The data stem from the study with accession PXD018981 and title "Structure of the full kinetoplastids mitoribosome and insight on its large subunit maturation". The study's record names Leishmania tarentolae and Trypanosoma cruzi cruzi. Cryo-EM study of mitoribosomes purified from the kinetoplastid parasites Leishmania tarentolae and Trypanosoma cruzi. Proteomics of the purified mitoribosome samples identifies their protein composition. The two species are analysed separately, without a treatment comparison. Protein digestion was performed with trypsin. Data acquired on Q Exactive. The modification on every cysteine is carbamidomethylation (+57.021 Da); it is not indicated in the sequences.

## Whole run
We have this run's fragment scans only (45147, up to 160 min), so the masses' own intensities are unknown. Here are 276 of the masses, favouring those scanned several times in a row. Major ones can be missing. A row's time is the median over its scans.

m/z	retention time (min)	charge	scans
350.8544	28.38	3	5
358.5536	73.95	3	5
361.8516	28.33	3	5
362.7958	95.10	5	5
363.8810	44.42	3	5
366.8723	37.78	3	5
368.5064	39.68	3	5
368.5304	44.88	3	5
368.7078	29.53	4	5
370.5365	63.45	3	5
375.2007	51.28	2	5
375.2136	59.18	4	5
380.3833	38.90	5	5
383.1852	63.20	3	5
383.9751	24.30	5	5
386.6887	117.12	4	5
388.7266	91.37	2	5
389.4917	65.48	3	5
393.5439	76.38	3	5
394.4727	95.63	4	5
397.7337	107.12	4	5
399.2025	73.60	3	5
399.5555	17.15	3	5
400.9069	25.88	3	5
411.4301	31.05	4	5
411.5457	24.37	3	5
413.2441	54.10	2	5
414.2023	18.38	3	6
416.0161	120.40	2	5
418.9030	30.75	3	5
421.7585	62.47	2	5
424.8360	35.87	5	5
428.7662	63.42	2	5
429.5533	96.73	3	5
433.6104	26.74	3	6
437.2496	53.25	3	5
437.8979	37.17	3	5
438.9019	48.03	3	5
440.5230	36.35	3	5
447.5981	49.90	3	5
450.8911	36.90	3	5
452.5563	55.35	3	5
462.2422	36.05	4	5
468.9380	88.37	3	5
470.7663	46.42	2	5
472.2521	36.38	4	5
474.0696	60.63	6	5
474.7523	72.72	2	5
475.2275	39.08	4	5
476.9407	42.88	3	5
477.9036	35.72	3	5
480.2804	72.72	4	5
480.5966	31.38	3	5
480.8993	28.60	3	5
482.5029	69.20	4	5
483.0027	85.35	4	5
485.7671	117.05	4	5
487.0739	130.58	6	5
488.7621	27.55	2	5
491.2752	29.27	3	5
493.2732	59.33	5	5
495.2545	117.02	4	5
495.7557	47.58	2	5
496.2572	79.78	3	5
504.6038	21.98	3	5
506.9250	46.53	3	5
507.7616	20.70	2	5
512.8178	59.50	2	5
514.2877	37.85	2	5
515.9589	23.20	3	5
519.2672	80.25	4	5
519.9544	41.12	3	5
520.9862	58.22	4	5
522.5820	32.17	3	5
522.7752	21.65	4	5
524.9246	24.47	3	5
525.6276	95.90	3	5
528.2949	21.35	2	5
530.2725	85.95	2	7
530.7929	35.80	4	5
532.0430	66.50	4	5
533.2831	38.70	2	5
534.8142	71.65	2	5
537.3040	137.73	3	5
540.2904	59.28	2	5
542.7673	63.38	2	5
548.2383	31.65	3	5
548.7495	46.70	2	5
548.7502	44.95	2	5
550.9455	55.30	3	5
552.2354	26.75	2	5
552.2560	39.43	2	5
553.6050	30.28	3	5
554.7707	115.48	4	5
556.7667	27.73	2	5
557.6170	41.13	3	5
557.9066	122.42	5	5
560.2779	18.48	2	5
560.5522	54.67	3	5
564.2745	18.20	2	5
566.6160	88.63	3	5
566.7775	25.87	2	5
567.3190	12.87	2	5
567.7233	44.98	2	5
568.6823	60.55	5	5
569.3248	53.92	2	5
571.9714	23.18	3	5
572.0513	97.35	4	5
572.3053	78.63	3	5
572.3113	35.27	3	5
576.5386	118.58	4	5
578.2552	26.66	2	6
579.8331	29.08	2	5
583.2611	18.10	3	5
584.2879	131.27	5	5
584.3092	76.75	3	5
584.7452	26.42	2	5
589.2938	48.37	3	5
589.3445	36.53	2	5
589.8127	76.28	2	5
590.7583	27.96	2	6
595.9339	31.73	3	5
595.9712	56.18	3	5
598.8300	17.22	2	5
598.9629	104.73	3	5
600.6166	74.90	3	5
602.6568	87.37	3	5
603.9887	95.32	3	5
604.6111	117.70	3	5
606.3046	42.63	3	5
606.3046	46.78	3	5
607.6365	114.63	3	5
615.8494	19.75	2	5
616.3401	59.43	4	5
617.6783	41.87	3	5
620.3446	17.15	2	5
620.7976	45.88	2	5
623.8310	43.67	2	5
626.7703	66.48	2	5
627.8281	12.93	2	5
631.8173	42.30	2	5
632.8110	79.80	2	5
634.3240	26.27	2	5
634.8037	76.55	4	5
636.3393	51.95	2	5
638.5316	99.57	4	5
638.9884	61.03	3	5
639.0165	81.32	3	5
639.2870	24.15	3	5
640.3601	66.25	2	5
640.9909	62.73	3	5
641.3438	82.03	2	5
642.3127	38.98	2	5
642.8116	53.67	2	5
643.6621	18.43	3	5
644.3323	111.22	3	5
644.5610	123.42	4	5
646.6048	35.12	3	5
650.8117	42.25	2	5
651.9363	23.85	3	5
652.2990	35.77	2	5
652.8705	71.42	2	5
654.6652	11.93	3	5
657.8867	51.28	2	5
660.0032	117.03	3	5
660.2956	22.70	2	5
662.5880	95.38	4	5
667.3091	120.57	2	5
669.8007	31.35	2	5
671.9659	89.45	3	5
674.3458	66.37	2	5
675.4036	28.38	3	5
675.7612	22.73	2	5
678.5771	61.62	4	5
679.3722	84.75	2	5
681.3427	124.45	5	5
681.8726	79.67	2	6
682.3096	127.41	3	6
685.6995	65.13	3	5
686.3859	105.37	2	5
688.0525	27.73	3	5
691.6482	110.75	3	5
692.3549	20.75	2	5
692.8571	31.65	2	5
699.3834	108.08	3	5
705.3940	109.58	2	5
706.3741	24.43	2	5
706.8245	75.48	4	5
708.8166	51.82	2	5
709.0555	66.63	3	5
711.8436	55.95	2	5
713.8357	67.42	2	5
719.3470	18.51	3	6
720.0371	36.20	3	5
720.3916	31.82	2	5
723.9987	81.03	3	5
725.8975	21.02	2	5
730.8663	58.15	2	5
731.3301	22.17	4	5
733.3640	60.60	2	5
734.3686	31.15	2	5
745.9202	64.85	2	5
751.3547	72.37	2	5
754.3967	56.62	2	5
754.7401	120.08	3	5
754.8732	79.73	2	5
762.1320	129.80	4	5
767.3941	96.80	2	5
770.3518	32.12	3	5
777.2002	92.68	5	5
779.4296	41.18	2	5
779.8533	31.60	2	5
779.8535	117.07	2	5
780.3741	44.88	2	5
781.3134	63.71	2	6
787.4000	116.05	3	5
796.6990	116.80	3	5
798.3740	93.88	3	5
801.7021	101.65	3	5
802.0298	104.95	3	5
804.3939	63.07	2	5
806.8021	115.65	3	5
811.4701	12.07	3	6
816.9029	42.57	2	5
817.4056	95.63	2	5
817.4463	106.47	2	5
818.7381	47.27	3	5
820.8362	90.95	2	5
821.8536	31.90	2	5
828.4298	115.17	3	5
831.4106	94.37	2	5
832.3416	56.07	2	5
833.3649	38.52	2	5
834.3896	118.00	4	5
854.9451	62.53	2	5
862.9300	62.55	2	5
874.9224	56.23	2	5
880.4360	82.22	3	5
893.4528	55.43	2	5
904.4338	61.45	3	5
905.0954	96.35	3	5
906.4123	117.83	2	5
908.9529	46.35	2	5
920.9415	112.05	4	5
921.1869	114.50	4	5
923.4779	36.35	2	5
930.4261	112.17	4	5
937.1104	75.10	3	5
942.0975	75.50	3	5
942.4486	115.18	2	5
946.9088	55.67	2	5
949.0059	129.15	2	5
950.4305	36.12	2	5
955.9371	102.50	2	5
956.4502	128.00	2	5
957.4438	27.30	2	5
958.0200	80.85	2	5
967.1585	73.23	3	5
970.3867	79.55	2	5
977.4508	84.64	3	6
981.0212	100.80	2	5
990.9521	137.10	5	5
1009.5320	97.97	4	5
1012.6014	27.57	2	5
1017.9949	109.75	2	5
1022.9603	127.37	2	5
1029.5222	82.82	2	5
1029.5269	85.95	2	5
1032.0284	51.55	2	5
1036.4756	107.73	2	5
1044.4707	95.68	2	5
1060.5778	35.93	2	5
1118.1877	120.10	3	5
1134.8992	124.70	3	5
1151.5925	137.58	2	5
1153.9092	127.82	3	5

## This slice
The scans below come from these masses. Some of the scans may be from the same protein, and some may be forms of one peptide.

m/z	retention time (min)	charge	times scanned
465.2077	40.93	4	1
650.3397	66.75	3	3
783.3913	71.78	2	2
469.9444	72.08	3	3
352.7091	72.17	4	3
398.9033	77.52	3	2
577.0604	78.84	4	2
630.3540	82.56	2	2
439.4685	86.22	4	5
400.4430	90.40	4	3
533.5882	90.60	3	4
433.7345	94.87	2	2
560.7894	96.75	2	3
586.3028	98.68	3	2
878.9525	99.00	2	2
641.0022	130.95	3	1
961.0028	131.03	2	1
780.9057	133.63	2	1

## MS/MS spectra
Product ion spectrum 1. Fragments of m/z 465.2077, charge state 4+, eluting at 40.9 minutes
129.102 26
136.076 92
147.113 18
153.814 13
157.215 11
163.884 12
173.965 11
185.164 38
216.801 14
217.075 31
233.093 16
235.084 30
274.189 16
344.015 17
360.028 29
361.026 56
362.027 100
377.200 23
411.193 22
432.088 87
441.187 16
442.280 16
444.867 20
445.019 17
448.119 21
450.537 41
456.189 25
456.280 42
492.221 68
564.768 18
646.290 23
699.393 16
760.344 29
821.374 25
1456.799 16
Sequence: YRDGPGNYNSGYHTEK [highly likely, 90%]
From: Uncharacterized protein (ECC02_004773, A0A7J6Y819, Trypanosoma cruzi)
Ion assignments:
ion	m/z
y1	147.11
y3	377.20
y7	821.37
y7²⁺	411.19
b4	492.22
b6	646.29
b7	760.34
y1-H2O	129.10
immonium Y	136.08

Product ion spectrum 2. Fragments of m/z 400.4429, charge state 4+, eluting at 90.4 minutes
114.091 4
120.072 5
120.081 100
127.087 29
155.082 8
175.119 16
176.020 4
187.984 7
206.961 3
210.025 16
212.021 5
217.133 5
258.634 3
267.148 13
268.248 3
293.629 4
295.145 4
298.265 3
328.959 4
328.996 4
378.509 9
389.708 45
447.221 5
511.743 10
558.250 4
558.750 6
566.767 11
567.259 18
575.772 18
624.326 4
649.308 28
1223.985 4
Sequence: GPFFQEDHYFRR [almost certain, 99%]
From: Uncharacterized protein (ECC02_004773, A0A7J6Y819, Trypanosoma cruzi)
Ion assignments:
ion	m/z
y1	175.12
y5²⁺	389.71
y6²⁺	447.22
y7²⁺	511.74
y8²⁺	575.77
y9²⁺	649.31
b2	155.08
y4-NH3	624.33
y8-H2O²⁺	566.77
y8-NH3²⁺	567.26
a2	127.09
internal FF-CO	267.15
internal FF	295.15
immonium F	120.08

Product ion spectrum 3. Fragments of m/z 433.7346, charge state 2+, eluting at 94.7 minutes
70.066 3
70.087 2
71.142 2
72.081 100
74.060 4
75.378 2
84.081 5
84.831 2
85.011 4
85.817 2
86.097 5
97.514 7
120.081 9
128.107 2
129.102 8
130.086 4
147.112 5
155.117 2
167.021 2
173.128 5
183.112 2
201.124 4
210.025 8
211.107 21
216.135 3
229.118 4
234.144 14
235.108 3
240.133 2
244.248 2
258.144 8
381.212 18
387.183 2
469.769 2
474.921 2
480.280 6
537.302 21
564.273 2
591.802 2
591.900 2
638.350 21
Sequence: (ac)-SVTGVFSK [almost certain, 99%]
From: Uncharacterized protein (ECC02_004773, A0A7J6Y819, Trypanosoma cruzi)
Ion assignments:
ion	m/z
y1	147.11
y2	234.14
y3	381.21
y4	480.28
y5	537.30
y6	638.35
b2	229.12
b4	387.18
y1-H2O	129.10
y1-NH3	130.09
y2-H2O	216.14
b2-H2O	211.11
a2	201.12
internal FS	235.11
internal VTG-H2O	240.13
internal VTG	258.14
immonium V	72.08
immonium T	74.06
immonium K-NH3	84.08
immonium F	120.08

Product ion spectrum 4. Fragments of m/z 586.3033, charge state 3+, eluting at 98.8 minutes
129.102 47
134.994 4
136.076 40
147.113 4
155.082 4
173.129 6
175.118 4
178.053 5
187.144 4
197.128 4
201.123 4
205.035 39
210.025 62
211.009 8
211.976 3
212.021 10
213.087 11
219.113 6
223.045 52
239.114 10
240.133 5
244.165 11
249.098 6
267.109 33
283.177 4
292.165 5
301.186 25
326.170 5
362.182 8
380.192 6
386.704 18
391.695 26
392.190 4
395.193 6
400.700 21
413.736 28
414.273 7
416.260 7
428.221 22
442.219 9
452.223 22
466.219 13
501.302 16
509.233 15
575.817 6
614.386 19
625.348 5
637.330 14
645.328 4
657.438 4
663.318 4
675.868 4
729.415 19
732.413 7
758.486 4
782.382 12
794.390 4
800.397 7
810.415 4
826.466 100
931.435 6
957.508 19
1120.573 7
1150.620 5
Sequence: HELEKYMPDISIGPK [almost certain, 99%]
From: Uncharacterized protein (ECC02_004773, A0A7J6Y819, Trypanosoma cruzi)
Ion assignments:
ion	m/z
y1	147.11
y2	244.17
y3	301.19
y4	414.27
y5	501.30
y6	614.39
y7	729.42
y8	826.47
y8²⁺	413.74
y9	957.51
y10	1120.57
y14²⁺	810.42
b2	267.11
b3	380.19
b4	509.23
b5	637.33
b6	800.40
b6²⁺	400.70
b7	931.44
b7²⁺	466.22
y1-H2O	129.10
y3-H2O	283.18
b2-H2O	249.10
b3-H2O	362.18
b6-H2O	782.38
b6-H2O²⁺	391.70
b6-NH3²⁺	392.19
b11-H2O²⁺	663.32
a2	239.11
internal GP	155.08
internal IS-CO	173.13
internal IS	201.12
internal PD	213.09
internal KY	292.17
internal PDI	326.17
immonium Y	136.08

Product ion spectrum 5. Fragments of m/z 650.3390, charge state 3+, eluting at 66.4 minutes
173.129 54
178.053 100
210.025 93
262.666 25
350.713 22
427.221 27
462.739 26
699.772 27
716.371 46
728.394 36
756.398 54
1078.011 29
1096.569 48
Sequence: LNRDGTVPTAAHEAPLMR [about even, 60%]
From: Uncharacterized protein (ECC02_004773, A0A7J6Y819, Trypanosoma cruzi), if the peptide is right
Ion assignments:
ion	m/z
y6	716.37
y7²⁺	427.22
y8²⁺	462.74
b7	756.40
b11	1096.57

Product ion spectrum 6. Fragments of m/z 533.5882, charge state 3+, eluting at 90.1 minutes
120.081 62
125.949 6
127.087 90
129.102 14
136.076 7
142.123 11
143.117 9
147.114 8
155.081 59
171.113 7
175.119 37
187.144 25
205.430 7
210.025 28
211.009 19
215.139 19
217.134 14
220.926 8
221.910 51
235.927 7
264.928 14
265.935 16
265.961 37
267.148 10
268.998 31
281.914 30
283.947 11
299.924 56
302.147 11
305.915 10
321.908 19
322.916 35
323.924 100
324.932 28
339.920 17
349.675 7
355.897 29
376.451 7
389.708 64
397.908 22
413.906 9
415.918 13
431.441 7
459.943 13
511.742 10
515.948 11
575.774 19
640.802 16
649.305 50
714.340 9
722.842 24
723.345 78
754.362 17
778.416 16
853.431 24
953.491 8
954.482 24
Same neutral mass as scan 2, at another charge and at about the same time. Recurring here: scan 2's b2, y1, y5²⁺, y7²⁺, y8²⁺ and y9²⁺.
Sequence: GPFFQEDHYFRR [almost certain, 99%]
From: Uncharacterized protein (ECC02_004773, A0A7J6Y819, Trypanosoma cruzi)
Ion assignments:
ion	m/z
y1	175.12
y5	778.42
y5²⁺	389.71
y7²⁺	511.74
y8²⁺	575.77
y9²⁺	649.31
y10²⁺	722.84
b2	155.08
b3	302.15
y9-NH3²⁺	640.80
a2	127.09
immonium F	120.08
immonium Y	136.08

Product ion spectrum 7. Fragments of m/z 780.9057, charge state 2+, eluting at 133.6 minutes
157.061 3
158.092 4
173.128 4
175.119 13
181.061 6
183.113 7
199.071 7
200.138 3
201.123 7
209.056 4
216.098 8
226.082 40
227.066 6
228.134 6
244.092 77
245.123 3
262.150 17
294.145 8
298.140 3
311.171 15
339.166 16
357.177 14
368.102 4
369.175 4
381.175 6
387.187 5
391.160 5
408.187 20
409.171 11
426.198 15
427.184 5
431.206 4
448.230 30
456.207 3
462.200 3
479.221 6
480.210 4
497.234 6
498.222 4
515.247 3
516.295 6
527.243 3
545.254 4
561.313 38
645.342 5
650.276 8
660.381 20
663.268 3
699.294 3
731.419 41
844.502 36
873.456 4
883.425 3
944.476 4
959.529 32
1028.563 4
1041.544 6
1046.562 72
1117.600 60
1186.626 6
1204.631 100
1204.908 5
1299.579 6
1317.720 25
Sequence: ENLSASDLAVLWSR [almost certain, 99%]
From: Uncharacterized protein (ECC02_004773, A0A7J6Y819, Trypanosoma cruzi)
Ion assignments:
ion	m/z
y1	175.12
y2	262.15
y3	448.23
y4	561.31
y5	660.38
y6	731.42
y7	844.50
y8	959.53
y9	1046.56
y10	1117.60
y11	1204.63
y12	1317.72
b2	244.09
b3	357.18
b5	515.25
y1-NH3	158.09
y2-NH3	245.12
y3-NH3	431.21
y11-H2O	1186.63
b2-H2O	226.08
b2-NH3	227.07
b3-H2O	339.17
b4-H2O	426.20
b4-NH3	427.18
b5-H2O	497.23
b5-NH3	498.22
b7-H2O	699.29
a2	216.10
internal LS-CO	173.13
internal LS-H2O	183.11
internal NL-CO	200.14
internal LS	201.12
internal NL	228.13
internal ASDL	387.19

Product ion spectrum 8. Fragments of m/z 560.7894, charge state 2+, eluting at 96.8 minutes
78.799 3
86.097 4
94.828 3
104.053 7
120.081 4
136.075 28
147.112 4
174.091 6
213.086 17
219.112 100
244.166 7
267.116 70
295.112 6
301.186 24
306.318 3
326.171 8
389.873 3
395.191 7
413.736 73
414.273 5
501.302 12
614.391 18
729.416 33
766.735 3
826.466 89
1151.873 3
Compared with scan 4, this peptide measures about 636.32 Da lighter. The peaks in common include that scan's y2, y3, y4, y5, y6, y7, y8 and y8²⁺. Shifted by that mass: that scan's b7 to 295.11 (b2 here).
Sequence: YMPDISIGPK [almost certain, 99%]
From: Uncharacterized protein (ECC02_004773, A0A7J6Y819, Trypanosoma cruzi)
Ion assignments:
ion	m/z
y1	147.11
y2	244.17
y3	301.19
y4	414.27
y5	501.30
y6	614.39
y7	729.42
y8	826.47
y8²⁺	413.74
b2	295.11
a2	267.12
internal PD	213.09
internal PDI	326.17
immonium L/I	86.10
immonium M	104.05
immonium Y	136.08

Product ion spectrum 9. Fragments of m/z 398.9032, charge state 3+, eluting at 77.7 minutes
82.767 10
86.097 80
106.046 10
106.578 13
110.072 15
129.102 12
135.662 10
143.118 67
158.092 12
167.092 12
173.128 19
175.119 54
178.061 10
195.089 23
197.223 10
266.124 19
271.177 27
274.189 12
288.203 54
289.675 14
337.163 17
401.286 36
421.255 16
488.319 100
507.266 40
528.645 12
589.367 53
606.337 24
Sequence: GIGHAAVTSILR [almost certain, 99%]
From: Uncharacterized protein (ECC02_004773, A0A7J6Y819, Trypanosoma cruzi)
Ion assignments:
ion	m/z
y1	175.12
y2	288.20
y3	401.29
y4	488.32
y5	589.37
b6	507.27
b7	606.34
y1-NH3	158.09
y2-NH3	271.18
a2	143.12
internal GH-CO	167.09
internal GH	195.09
internal GHA	266.12
internal GHAA	337.16
immonium L/I	86.10
immonium H	110.07

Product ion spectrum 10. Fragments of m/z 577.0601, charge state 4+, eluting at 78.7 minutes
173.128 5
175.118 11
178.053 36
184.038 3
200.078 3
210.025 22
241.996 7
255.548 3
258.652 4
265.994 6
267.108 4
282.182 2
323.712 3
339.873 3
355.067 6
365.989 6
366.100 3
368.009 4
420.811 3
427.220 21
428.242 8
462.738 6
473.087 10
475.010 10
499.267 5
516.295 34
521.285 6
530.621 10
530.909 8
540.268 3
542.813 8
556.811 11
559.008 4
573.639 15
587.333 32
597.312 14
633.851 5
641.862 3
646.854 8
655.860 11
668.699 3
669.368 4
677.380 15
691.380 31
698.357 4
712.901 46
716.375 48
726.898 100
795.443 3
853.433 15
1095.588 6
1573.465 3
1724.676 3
Sequence: SLRLNRDGTVPTAAHEAPLMR [almost certain, 99%]
From: Uncharacterized protein (ECC02_004773, A0A7J6Y819, Trypanosoma cruzi)
Ion assignments:
ion	m/z
y1	175.12
y4	516.30
y4²⁺	258.65
y5	587.33
y6	716.38
y7	853.43
y7²⁺	427.22
y8²⁺	462.74
y11²⁺	597.31
b7²⁺	428.24
b10²⁺	556.81
b12²⁺	655.86
b13²⁺	691.38
b14²⁺	726.90
b15³⁺	530.62
b16³⁺	573.64
y4-NH3	499.27
y10-NH3²⁺	540.27
b10-NH3	1095.59
a2	173.13
internal HE	267.11
internal APL	282.18

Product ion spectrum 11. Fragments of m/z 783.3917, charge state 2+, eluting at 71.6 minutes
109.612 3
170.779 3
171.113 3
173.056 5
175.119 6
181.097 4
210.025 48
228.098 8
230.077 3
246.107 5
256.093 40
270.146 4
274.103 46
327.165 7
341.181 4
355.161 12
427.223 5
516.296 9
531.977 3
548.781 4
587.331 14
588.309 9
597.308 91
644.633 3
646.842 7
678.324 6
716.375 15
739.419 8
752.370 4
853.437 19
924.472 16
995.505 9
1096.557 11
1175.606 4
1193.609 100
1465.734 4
Compared with scan 10, the neutral mass is about 739.44 Da lighter. The peaks in common include that scan's y1, y4, y5, y6, y7, y7²⁺ and y11²⁺.
Sequence: DGTVPTAAHEAPLMR [almost certain, 99%]
From: Uncharacterized protein (ECC02_004773, A0A7J6Y819, Trypanosoma cruzi)
Ion assignments:
ion	m/z
y1	175.12
y4	516.30
y5	587.33
y6	716.38
y7	853.44
y7²⁺	427.22
y8	924.47
y9	995.51
y10	1096.56
y10²⁺	548.78
y11	1193.61
y11²⁺	597.31
y12²⁺	646.84
b2	173.06
b3	274.10
y11-H2O	1175.61
b3-H2O	256.09
b4-H2O	355.16
a3	246.11
internal PTA	270.15
internal PTAA	341.18

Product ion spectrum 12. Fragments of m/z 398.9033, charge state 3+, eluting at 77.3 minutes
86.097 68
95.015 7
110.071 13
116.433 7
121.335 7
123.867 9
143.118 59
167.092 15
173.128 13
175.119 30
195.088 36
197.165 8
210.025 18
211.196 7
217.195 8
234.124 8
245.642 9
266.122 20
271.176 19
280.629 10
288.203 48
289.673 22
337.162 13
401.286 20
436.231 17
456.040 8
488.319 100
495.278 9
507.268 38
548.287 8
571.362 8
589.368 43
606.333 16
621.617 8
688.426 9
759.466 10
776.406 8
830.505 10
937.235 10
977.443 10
The same precursor as scan 9 and at about the same time. Recurring here: that scan's b6, b7, y1, y2, y3, y4 and y5.
Sequence: GIGHAAVTSILR [almost certain, 99%]
From: Uncharacterized protein (ECC02_004773, A0A7J6Y819, Trypanosoma cruzi)
Ion assignments:
ion	m/z
y1	175.12
y2	288.20
y3	401.29
y4	488.32
y5	589.37
y6	688.43
y7	759.47
y8	830.51
b5	436.23
b6	507.27
b7	606.33
y2-NH3	271.18
y5-H2O	571.36
b9-H2O	776.41
a2	143.12
internal GH-CO	167.09
internal GH	195.09
internal GHA	266.12
internal GHAA	337.16
immonium L/I	86.10
immonium H	110.07

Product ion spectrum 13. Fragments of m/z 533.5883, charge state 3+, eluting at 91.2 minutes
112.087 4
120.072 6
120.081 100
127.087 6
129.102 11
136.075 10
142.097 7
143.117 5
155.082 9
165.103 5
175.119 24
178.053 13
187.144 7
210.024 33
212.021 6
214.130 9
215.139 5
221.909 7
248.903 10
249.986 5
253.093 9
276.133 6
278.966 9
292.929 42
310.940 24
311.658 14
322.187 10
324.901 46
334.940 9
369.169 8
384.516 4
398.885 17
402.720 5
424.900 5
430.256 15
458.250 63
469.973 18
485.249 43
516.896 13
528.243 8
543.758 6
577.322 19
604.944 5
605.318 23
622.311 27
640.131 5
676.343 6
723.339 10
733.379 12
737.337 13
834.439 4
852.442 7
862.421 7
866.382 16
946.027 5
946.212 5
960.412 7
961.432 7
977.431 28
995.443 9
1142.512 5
Sequence: RGPFFQEDHYFR [almost certain, 99%]
From: Uncharacterized protein (ECC02_004773, A0A7J6Y819, Trypanosoma cruzi)
Ion assignments:
ion	m/z
y1	175.12
y2	322.19
y3	485.25
y4	622.31
y4²⁺	311.66
y5	737.34
y5²⁺	369.17
y6	866.38
b2	214.13
b4	458.25
b5	605.32
b6	733.38
b7	862.42
b8-NH3	960.41
a4	430.26
a5	577.32
internal GP-CO	127.09
internal GP	155.08
internal DH	253.09
internal FQ	276.13
immonium R-NH3	112.09
immonium F	120.08
immonium Y	136.08

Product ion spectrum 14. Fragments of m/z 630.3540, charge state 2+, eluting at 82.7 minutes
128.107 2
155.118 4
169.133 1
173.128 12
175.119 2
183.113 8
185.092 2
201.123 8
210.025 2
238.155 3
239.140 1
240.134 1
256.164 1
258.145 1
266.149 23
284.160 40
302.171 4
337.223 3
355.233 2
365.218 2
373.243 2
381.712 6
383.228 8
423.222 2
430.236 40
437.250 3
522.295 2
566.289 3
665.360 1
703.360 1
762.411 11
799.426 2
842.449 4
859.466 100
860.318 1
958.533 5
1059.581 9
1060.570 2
Sequence: VTTVPPVEVYR [almost certain, 99%]
From: Uncharacterized protein (ECC02_004773, A0A7J6Y819, Trypanosoma cruzi)
Ion assignments:
ion	m/z
y1	175.12
y3	437.25
y4	566.29
y5	665.36
y6	762.41
y6²⁺	381.71
y7	859.47
y7²⁺	430.24
y8	958.53
y9	1059.58
b2	201.12
b3	302.17
b2-H2O	183.11
b3-H2O	284.16
b4-H2O	383.23
a2	173.13
internal PPVE	423.22
internal PPVEV	522.30

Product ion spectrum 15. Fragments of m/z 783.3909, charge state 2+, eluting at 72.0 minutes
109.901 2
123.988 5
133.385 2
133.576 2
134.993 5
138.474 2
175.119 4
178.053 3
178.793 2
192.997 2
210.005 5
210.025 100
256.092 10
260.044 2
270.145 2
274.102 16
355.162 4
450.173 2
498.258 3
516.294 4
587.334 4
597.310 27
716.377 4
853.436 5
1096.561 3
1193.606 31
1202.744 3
Same precursor as scan 11 and at about the same time. The peaks in common include scan 11's y1, y4, y5, y6, y7, y10, y11 and y11²⁺.
Sequence: DGTVPTAAHEAPLMR [almost certain, 99%]
From: Uncharacterized protein (ECC02_004773, A0A7J6Y819, Trypanosoma cruzi)
Ion assignments:
ion	m/z
y1	175.12
y4	516.29
y5	587.33
y6	716.38
y7	853.44
y9²⁺	498.26
y10	1096.56
y11	1193.61
y11²⁺	597.31
b3	274.10
b3-H2O	256.09
b4-H2O	355.16
internal PTA	270.15

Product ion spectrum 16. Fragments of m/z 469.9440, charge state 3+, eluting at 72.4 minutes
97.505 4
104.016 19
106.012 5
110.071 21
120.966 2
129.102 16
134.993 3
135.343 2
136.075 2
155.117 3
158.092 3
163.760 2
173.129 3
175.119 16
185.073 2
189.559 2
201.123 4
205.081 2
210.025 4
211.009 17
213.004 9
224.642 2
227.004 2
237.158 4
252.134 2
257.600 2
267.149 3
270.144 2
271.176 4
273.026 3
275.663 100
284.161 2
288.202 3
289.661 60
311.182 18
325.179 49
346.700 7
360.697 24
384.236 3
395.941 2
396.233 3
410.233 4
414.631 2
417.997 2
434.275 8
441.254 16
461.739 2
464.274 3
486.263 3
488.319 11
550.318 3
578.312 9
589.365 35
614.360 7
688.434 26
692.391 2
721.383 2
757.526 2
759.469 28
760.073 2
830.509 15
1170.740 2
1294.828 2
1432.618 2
Compared with scan 12, the neutral mass is about 213.12 Da heavier. Recurring here: that scan's y1, y2, y4, y5, y6, y7 and y8.
Sequence: GRGIGHAAVTSILR [almost certain, 99%]
From: Uncharacterized protein (ECC02_004773, A0A7J6Y819, Trypanosoma cruzi)
Ion assignments:
ion	m/z
y1	175.12
y2	288.20
y4	488.32
y5	589.37
y6	688.43
y7	759.47
y8	830.51
b4	384.24
b5	441.25
b6	578.31
b6²⁺	289.66
b7²⁺	325.18
b8²⁺	360.70
b9²⁺	410.23
y1-NH3	158.09
y2-NH3	271.18
a6	550.32
internal VT-CO	173.13
internal VT	201.12
immonium H	110.07

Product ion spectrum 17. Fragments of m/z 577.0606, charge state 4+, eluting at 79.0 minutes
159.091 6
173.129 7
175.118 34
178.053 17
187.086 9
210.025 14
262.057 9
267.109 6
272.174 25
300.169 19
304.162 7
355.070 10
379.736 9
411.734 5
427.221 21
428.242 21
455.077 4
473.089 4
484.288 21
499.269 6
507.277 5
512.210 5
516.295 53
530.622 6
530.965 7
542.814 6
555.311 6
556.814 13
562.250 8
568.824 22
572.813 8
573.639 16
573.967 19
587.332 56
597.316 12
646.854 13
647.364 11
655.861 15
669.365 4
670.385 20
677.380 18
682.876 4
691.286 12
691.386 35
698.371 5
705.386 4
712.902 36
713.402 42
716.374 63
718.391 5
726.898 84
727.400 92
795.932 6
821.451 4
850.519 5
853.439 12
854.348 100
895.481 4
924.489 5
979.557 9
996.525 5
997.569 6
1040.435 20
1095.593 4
Same precursor as scan 10 and at about the same time. Recurring here: scan 10's b16³⁺, y1, y4, y5, y6, y7, y7²⁺ and y11²⁺.
Sequence: SLRLNRDGTVPTAAHEAPLMR [almost certain, 99%]
From: Uncharacterized protein (ECC02_004773, A0A7J6Y819, Trypanosoma cruzi)
Ion assignments:
ion	m/z
y1	175.12
y4	516.30
y5	587.33
y6	716.37
y7	853.44
y7²⁺	427.22
y11²⁺	597.32
b7²⁺	428.24
b9²⁺	507.28
b10²⁺	556.81
b12²⁺	655.86
b13²⁺	691.39
b14²⁺	726.90
b15³⁺	530.62
b16³⁺	573.64
b17²⁺	895.48
y4-NH3	499.27
y6-H2O	698.37
b9-NH3	996.53
b10-NH3	1095.59
b13-NH3²⁺	682.88
b14-NH3²⁺	718.39
a2	173.13
internal HE	267.11
b14²⁺ isotope	727.40
Apparently also in the isolation window: RLVDLPGVER (2+), giving y2 304.16, b4 484.29, y6 670.39, b8 850.52, b9 979.56, y9 997.57

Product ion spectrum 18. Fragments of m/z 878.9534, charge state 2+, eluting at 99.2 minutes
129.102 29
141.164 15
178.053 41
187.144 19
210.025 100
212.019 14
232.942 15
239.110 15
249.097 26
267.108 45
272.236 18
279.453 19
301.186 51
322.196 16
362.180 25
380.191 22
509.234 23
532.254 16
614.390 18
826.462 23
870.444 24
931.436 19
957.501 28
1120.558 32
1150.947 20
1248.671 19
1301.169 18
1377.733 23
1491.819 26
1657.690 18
The same neutral mass as scan 4, in a different charge state and at about the same time. Shared peaks include that scan's b3, b4, b7, y3, y6, y8, y9 and y10.
Sequence: HELEKYMPDISIGPK [almost certain, 99%]
From: Uncharacterized protein (ECC02_004773, A0A7J6Y819, Trypanosoma cruzi)
Ion assignments:
ion	m/z
y3	301.19
y6	614.39
y8	826.46
y9	957.50
y10	1120.56
y11	1248.67
y12	1377.73
b2	267.11
b3	380.19
b4	509.23
b7	931.44
y1-H2O	129.10
b2-H2O	249.10
b3-H2O	362.18
a2	239.11
precursor-NH3²⁺	870.44

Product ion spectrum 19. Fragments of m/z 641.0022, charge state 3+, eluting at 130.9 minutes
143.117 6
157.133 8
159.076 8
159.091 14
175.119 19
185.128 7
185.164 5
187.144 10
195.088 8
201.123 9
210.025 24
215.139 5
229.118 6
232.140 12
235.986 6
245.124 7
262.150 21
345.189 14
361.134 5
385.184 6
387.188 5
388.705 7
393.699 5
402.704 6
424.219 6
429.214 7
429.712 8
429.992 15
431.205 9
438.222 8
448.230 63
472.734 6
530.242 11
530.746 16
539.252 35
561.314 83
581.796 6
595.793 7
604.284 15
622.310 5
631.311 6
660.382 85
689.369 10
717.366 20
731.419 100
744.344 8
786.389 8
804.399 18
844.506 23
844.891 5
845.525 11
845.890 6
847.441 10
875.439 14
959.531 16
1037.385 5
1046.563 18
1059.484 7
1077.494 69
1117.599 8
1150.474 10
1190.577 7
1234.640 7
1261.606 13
Compared with scan 7, the neutral mass is about 360.19 Da heavier. Recurring here: scan 7's y3, y4, y5, y6, y7, y8, y9 and y10. Moved by the same mass: scan 7's b2 to 604.28 (b5 here), b3 to 717.37 (b6 here), b5 to 875.44 (b8 here).
Sequence: FGRENLSASDLAVLWSR [almost certain, 99%]
From: Uncharacterized protein (ECC02_004773, A0A7J6Y819, Trypanosoma cruzi)
Ion assignments:
ion	m/z
y1	175.12
y2	262.15
y3	448.23
y4	561.31
y5	660.38
y6	731.42
y7	844.51
y8	959.53
y9	1046.56
y10	1117.60
b5	604.28
b6	717.37
b7	804.40
b7²⁺	402.70
b8	875.44
b8²⁺	438.22
b10	1077.49
b10²⁺	539.25
b11	1190.58
b11²⁺	595.79
b12	1261.61
b12²⁺	631.31
y2-NH3	245.12
y3-NH3	431.21
b7-H2O	786.39
b7-H2O²⁺	393.70
b8-H2O²⁺	429.21
b8-NH3²⁺	429.71
b9-H2O²⁺	472.73
b10-H2O	1059.48
b10-H2O²⁺	530.24
b12-H2O²⁺	622.31
a6	689.37
a8	847.44
internal LA-CO	157.13
internal SA	159.08
internal LA	185.13
internal LS	201.12
internal DL	229.12
internal SASD	361.13
internal ASDL	387.19
immonium W	159.09

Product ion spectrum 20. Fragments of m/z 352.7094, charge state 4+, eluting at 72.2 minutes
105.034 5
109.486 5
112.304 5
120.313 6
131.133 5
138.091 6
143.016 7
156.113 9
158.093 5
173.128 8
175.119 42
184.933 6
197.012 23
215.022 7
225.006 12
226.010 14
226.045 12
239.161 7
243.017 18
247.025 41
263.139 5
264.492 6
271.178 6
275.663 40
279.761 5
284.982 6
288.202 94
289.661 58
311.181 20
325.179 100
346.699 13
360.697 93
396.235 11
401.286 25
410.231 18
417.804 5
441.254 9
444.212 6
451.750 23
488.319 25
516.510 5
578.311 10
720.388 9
The same neutral mass as scan 16, at another charge and at about the same time. Shared peaks include scan 16's b6, b6²⁺, b7²⁺, b8²⁺, b9²⁺, y1, y2 and y4.
Sequence: GRGIGHAAVTSILR [almost certain, 99%]
From: Uncharacterized protein (ECC02_004773, A0A7J6Y819, Trypanosoma cruzi)
Ion assignments:
ion	m/z
y1	175.12
y2	288.20
y3	401.29
y4	488.32
b5	441.25
b6	578.31
b6²⁺	289.66
b7²⁺	325.18
b8	720.39
b8²⁺	360.70
b9²⁺	410.23
y1-NH3	158.09
y2-NH3	271.18
b10-H2O²⁺	451.75

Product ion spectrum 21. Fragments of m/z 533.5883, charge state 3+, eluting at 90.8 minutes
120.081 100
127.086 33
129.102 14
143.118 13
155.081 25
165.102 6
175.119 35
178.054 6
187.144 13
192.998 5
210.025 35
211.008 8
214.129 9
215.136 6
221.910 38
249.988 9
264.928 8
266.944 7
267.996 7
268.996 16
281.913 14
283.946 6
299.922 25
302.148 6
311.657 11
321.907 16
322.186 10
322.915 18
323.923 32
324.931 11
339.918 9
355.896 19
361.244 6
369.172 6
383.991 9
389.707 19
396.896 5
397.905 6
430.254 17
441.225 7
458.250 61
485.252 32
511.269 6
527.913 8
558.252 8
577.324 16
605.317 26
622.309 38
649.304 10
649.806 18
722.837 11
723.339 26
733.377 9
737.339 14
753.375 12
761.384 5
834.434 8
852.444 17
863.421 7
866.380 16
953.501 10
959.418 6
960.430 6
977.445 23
Same precursor as scan 13 and at about the same time. The peaks in common include scan 13's y1, y2, y3, y4, y4²⁺, y5, y5²⁺ and y6.
Sequence: RGPFFQEDHYFR [almost certain, 99%]
From: Uncharacterized protein (ECC02_004773, A0A7J6Y819, Trypanosoma cruzi)
Ion assignments:
ion	m/z
y1	175.12
y2	322.19
y3	485.25
y4	622.31
y4²⁺	311.66
y5	737.34
y5²⁺	369.17
y6	866.38
b2	214.13
b4	458.25
b5	605.32
b6	733.38
b8	977.45
b4-NH3	441.23
b8-NH3	960.43
a4	430.25
a5	577.32
precursor-NH3³⁺	527.91
internal GPF	302.15
immonium F	120.08

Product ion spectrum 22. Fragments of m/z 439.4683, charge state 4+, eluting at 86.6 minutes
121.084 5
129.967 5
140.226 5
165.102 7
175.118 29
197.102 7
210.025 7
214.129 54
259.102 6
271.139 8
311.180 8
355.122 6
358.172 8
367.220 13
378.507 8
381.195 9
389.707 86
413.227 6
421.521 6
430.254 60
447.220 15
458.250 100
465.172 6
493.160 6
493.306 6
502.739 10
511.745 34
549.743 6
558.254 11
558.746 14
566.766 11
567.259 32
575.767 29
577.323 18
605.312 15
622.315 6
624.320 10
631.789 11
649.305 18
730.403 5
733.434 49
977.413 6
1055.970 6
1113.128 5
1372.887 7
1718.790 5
Compared with scan 13, this peptide measures about 156.10 Da heavier. Shared peaks include that scan's b2, b4, b5 and y1. Shifted by that mass, divided by the ion's charge: that scan's y4²⁺ to 389.71 (y5²⁺ here), y5²⁺ to 447.22 (y6²⁺ here).
Sequence: RGPFFQEDHYFRR [almost certain, 99%]
From: Uncharacterized protein (ECC02_004773, A0A7J6Y819, Trypanosoma cruzi)
Ion assignments:
ion	m/z
y1	175.12
y5²⁺	389.71
y6²⁺	447.22
y7²⁺	511.75
y8²⁺	575.77
y9²⁺	649.31
b2	214.13
b3	311.18
b4	458.25
b5	605.31
y4-NH3	624.32
y5-NH3²⁺	381.20
y7-H2O²⁺	502.74
y8-H2O²⁺	566.77
y8-NH3²⁺	567.26
b2-NH3	197.10
a4	430.25
a5	577.32

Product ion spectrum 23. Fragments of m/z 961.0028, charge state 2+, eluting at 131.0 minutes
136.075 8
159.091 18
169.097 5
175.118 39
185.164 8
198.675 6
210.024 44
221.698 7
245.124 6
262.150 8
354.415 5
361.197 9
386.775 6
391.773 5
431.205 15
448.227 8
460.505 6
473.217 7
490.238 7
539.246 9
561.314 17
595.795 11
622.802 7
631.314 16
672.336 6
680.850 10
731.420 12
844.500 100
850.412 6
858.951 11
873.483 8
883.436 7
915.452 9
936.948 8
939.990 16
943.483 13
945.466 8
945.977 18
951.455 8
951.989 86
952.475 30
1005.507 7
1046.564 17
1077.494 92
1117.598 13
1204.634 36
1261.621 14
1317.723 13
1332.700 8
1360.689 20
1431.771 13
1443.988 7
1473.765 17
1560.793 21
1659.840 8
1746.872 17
The same neutral mass as scan 19, at another charge and at about the same time. The peaks in common include scan 19's y1, y2, y3, y4, y6, y7, y9 and y10.
Sequence: FGRENLSASDLAVLWSR [almost certain, 99%]
From: Uncharacterized protein (ECC02_004773, A0A7J6Y819, Trypanosoma cruzi)
Ion assignments:
ion	m/z
y1	175.12
y2	262.15
y3	448.23
y4	561.31
y6	731.42
y7	844.50
y9	1046.56
y10	1117.60
y11	1204.63
y12	1317.72
y13	1431.77
y14	1560.79
y15²⁺	858.95
b3	361.20
b4	490.24
b10	1077.49
b10²⁺	539.25
b11²⁺	595.80
b12	1261.62
b12²⁺	631.31
b13	1360.69
b13²⁺	680.85
b14	1473.77
b15	1659.84
b16	1746.87
y2-NH3	245.12
y3-NH3	431.21
b4-NH3	473.22
b12-NH3²⁺	622.80
b13-NH3²⁺	672.34
precursor-H2O²⁺	951.99
precursor-NH3²⁺	952.48
immonium W	159.09

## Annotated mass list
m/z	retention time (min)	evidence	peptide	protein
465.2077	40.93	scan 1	YRDGPGNYNSGYHTEK	Uncharacterized protein (A0A7J6Y819)
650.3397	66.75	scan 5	LNRDGTVPTAAHEAPLMR (uncertain)	Uncharacterized protein (A0A7J6Y819), if the peptide is right
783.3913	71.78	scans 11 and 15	DGTVPTAAHEAPLMR	Uncharacterized protein (A0A7J6Y819)
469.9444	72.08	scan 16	GRGIGHAAVTSILR	Uncharacterized protein (A0A7J6Y819)
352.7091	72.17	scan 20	GRGIGHAAVTSILR	Uncharacterized protein (A0A7J6Y819)
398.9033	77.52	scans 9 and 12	GIGHAAVTSILR	Uncharacterized protein (A0A7J6Y819)
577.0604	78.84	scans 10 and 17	SLRLNRDGTVPTAAHEAPLMR	Uncharacterized protein (A0A7J6Y819)
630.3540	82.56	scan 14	VTTVPPVEVYR	Uncharacterized protein (A0A7J6Y819)
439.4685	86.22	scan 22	RGPFFQEDHYFRR	Uncharacterized protein (A0A7J6Y819)
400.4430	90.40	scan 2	GPFFQEDHYFRR	Uncharacterized protein (A0A7J6Y819)
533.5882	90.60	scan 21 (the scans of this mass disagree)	RGPFFQEDHYFR	Uncharacterized protein (A0A7J6Y819)
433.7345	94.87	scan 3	(ac)-SVTGVFSK	Uncharacterized protein (A0A7J6Y819)
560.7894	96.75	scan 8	YMPDISIGPK	Uncharacterized protein (A0A7J6Y819)
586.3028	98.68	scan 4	HELEKYMPDISIGPK	Uncharacterized protein (A0A7J6Y819)
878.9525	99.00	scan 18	HELEKYMPDISIGPK	Uncharacterized protein (A0A7J6Y819)
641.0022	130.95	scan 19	FGRENLSASDLAVLWSR	Uncharacterized protein (A0A7J6Y819)
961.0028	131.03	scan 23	FGRENLSASDLAVLWSR	Uncharacterized protein (A0A7J6Y819)
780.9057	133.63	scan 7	ENLSASDLAVLWSR	Uncharacterized protein (A0A7J6Y819)

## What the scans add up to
- Scans 1, 2, 3, 4, 6, 7, 8, 9, 10, 11, 12, 13, 14, 15, 16, 17, 18, 19, 20, 21, 22 and 23: 14 peptides of Uncharacterized protein (ECC02_004773, A0A7J6Y819, Trypanosoma cruzi). These scans cover residues 2-23, 37-53, 56-71, 86-100, 170-203 and 224-234 of its 678 residues. Scan 5 may belong here too.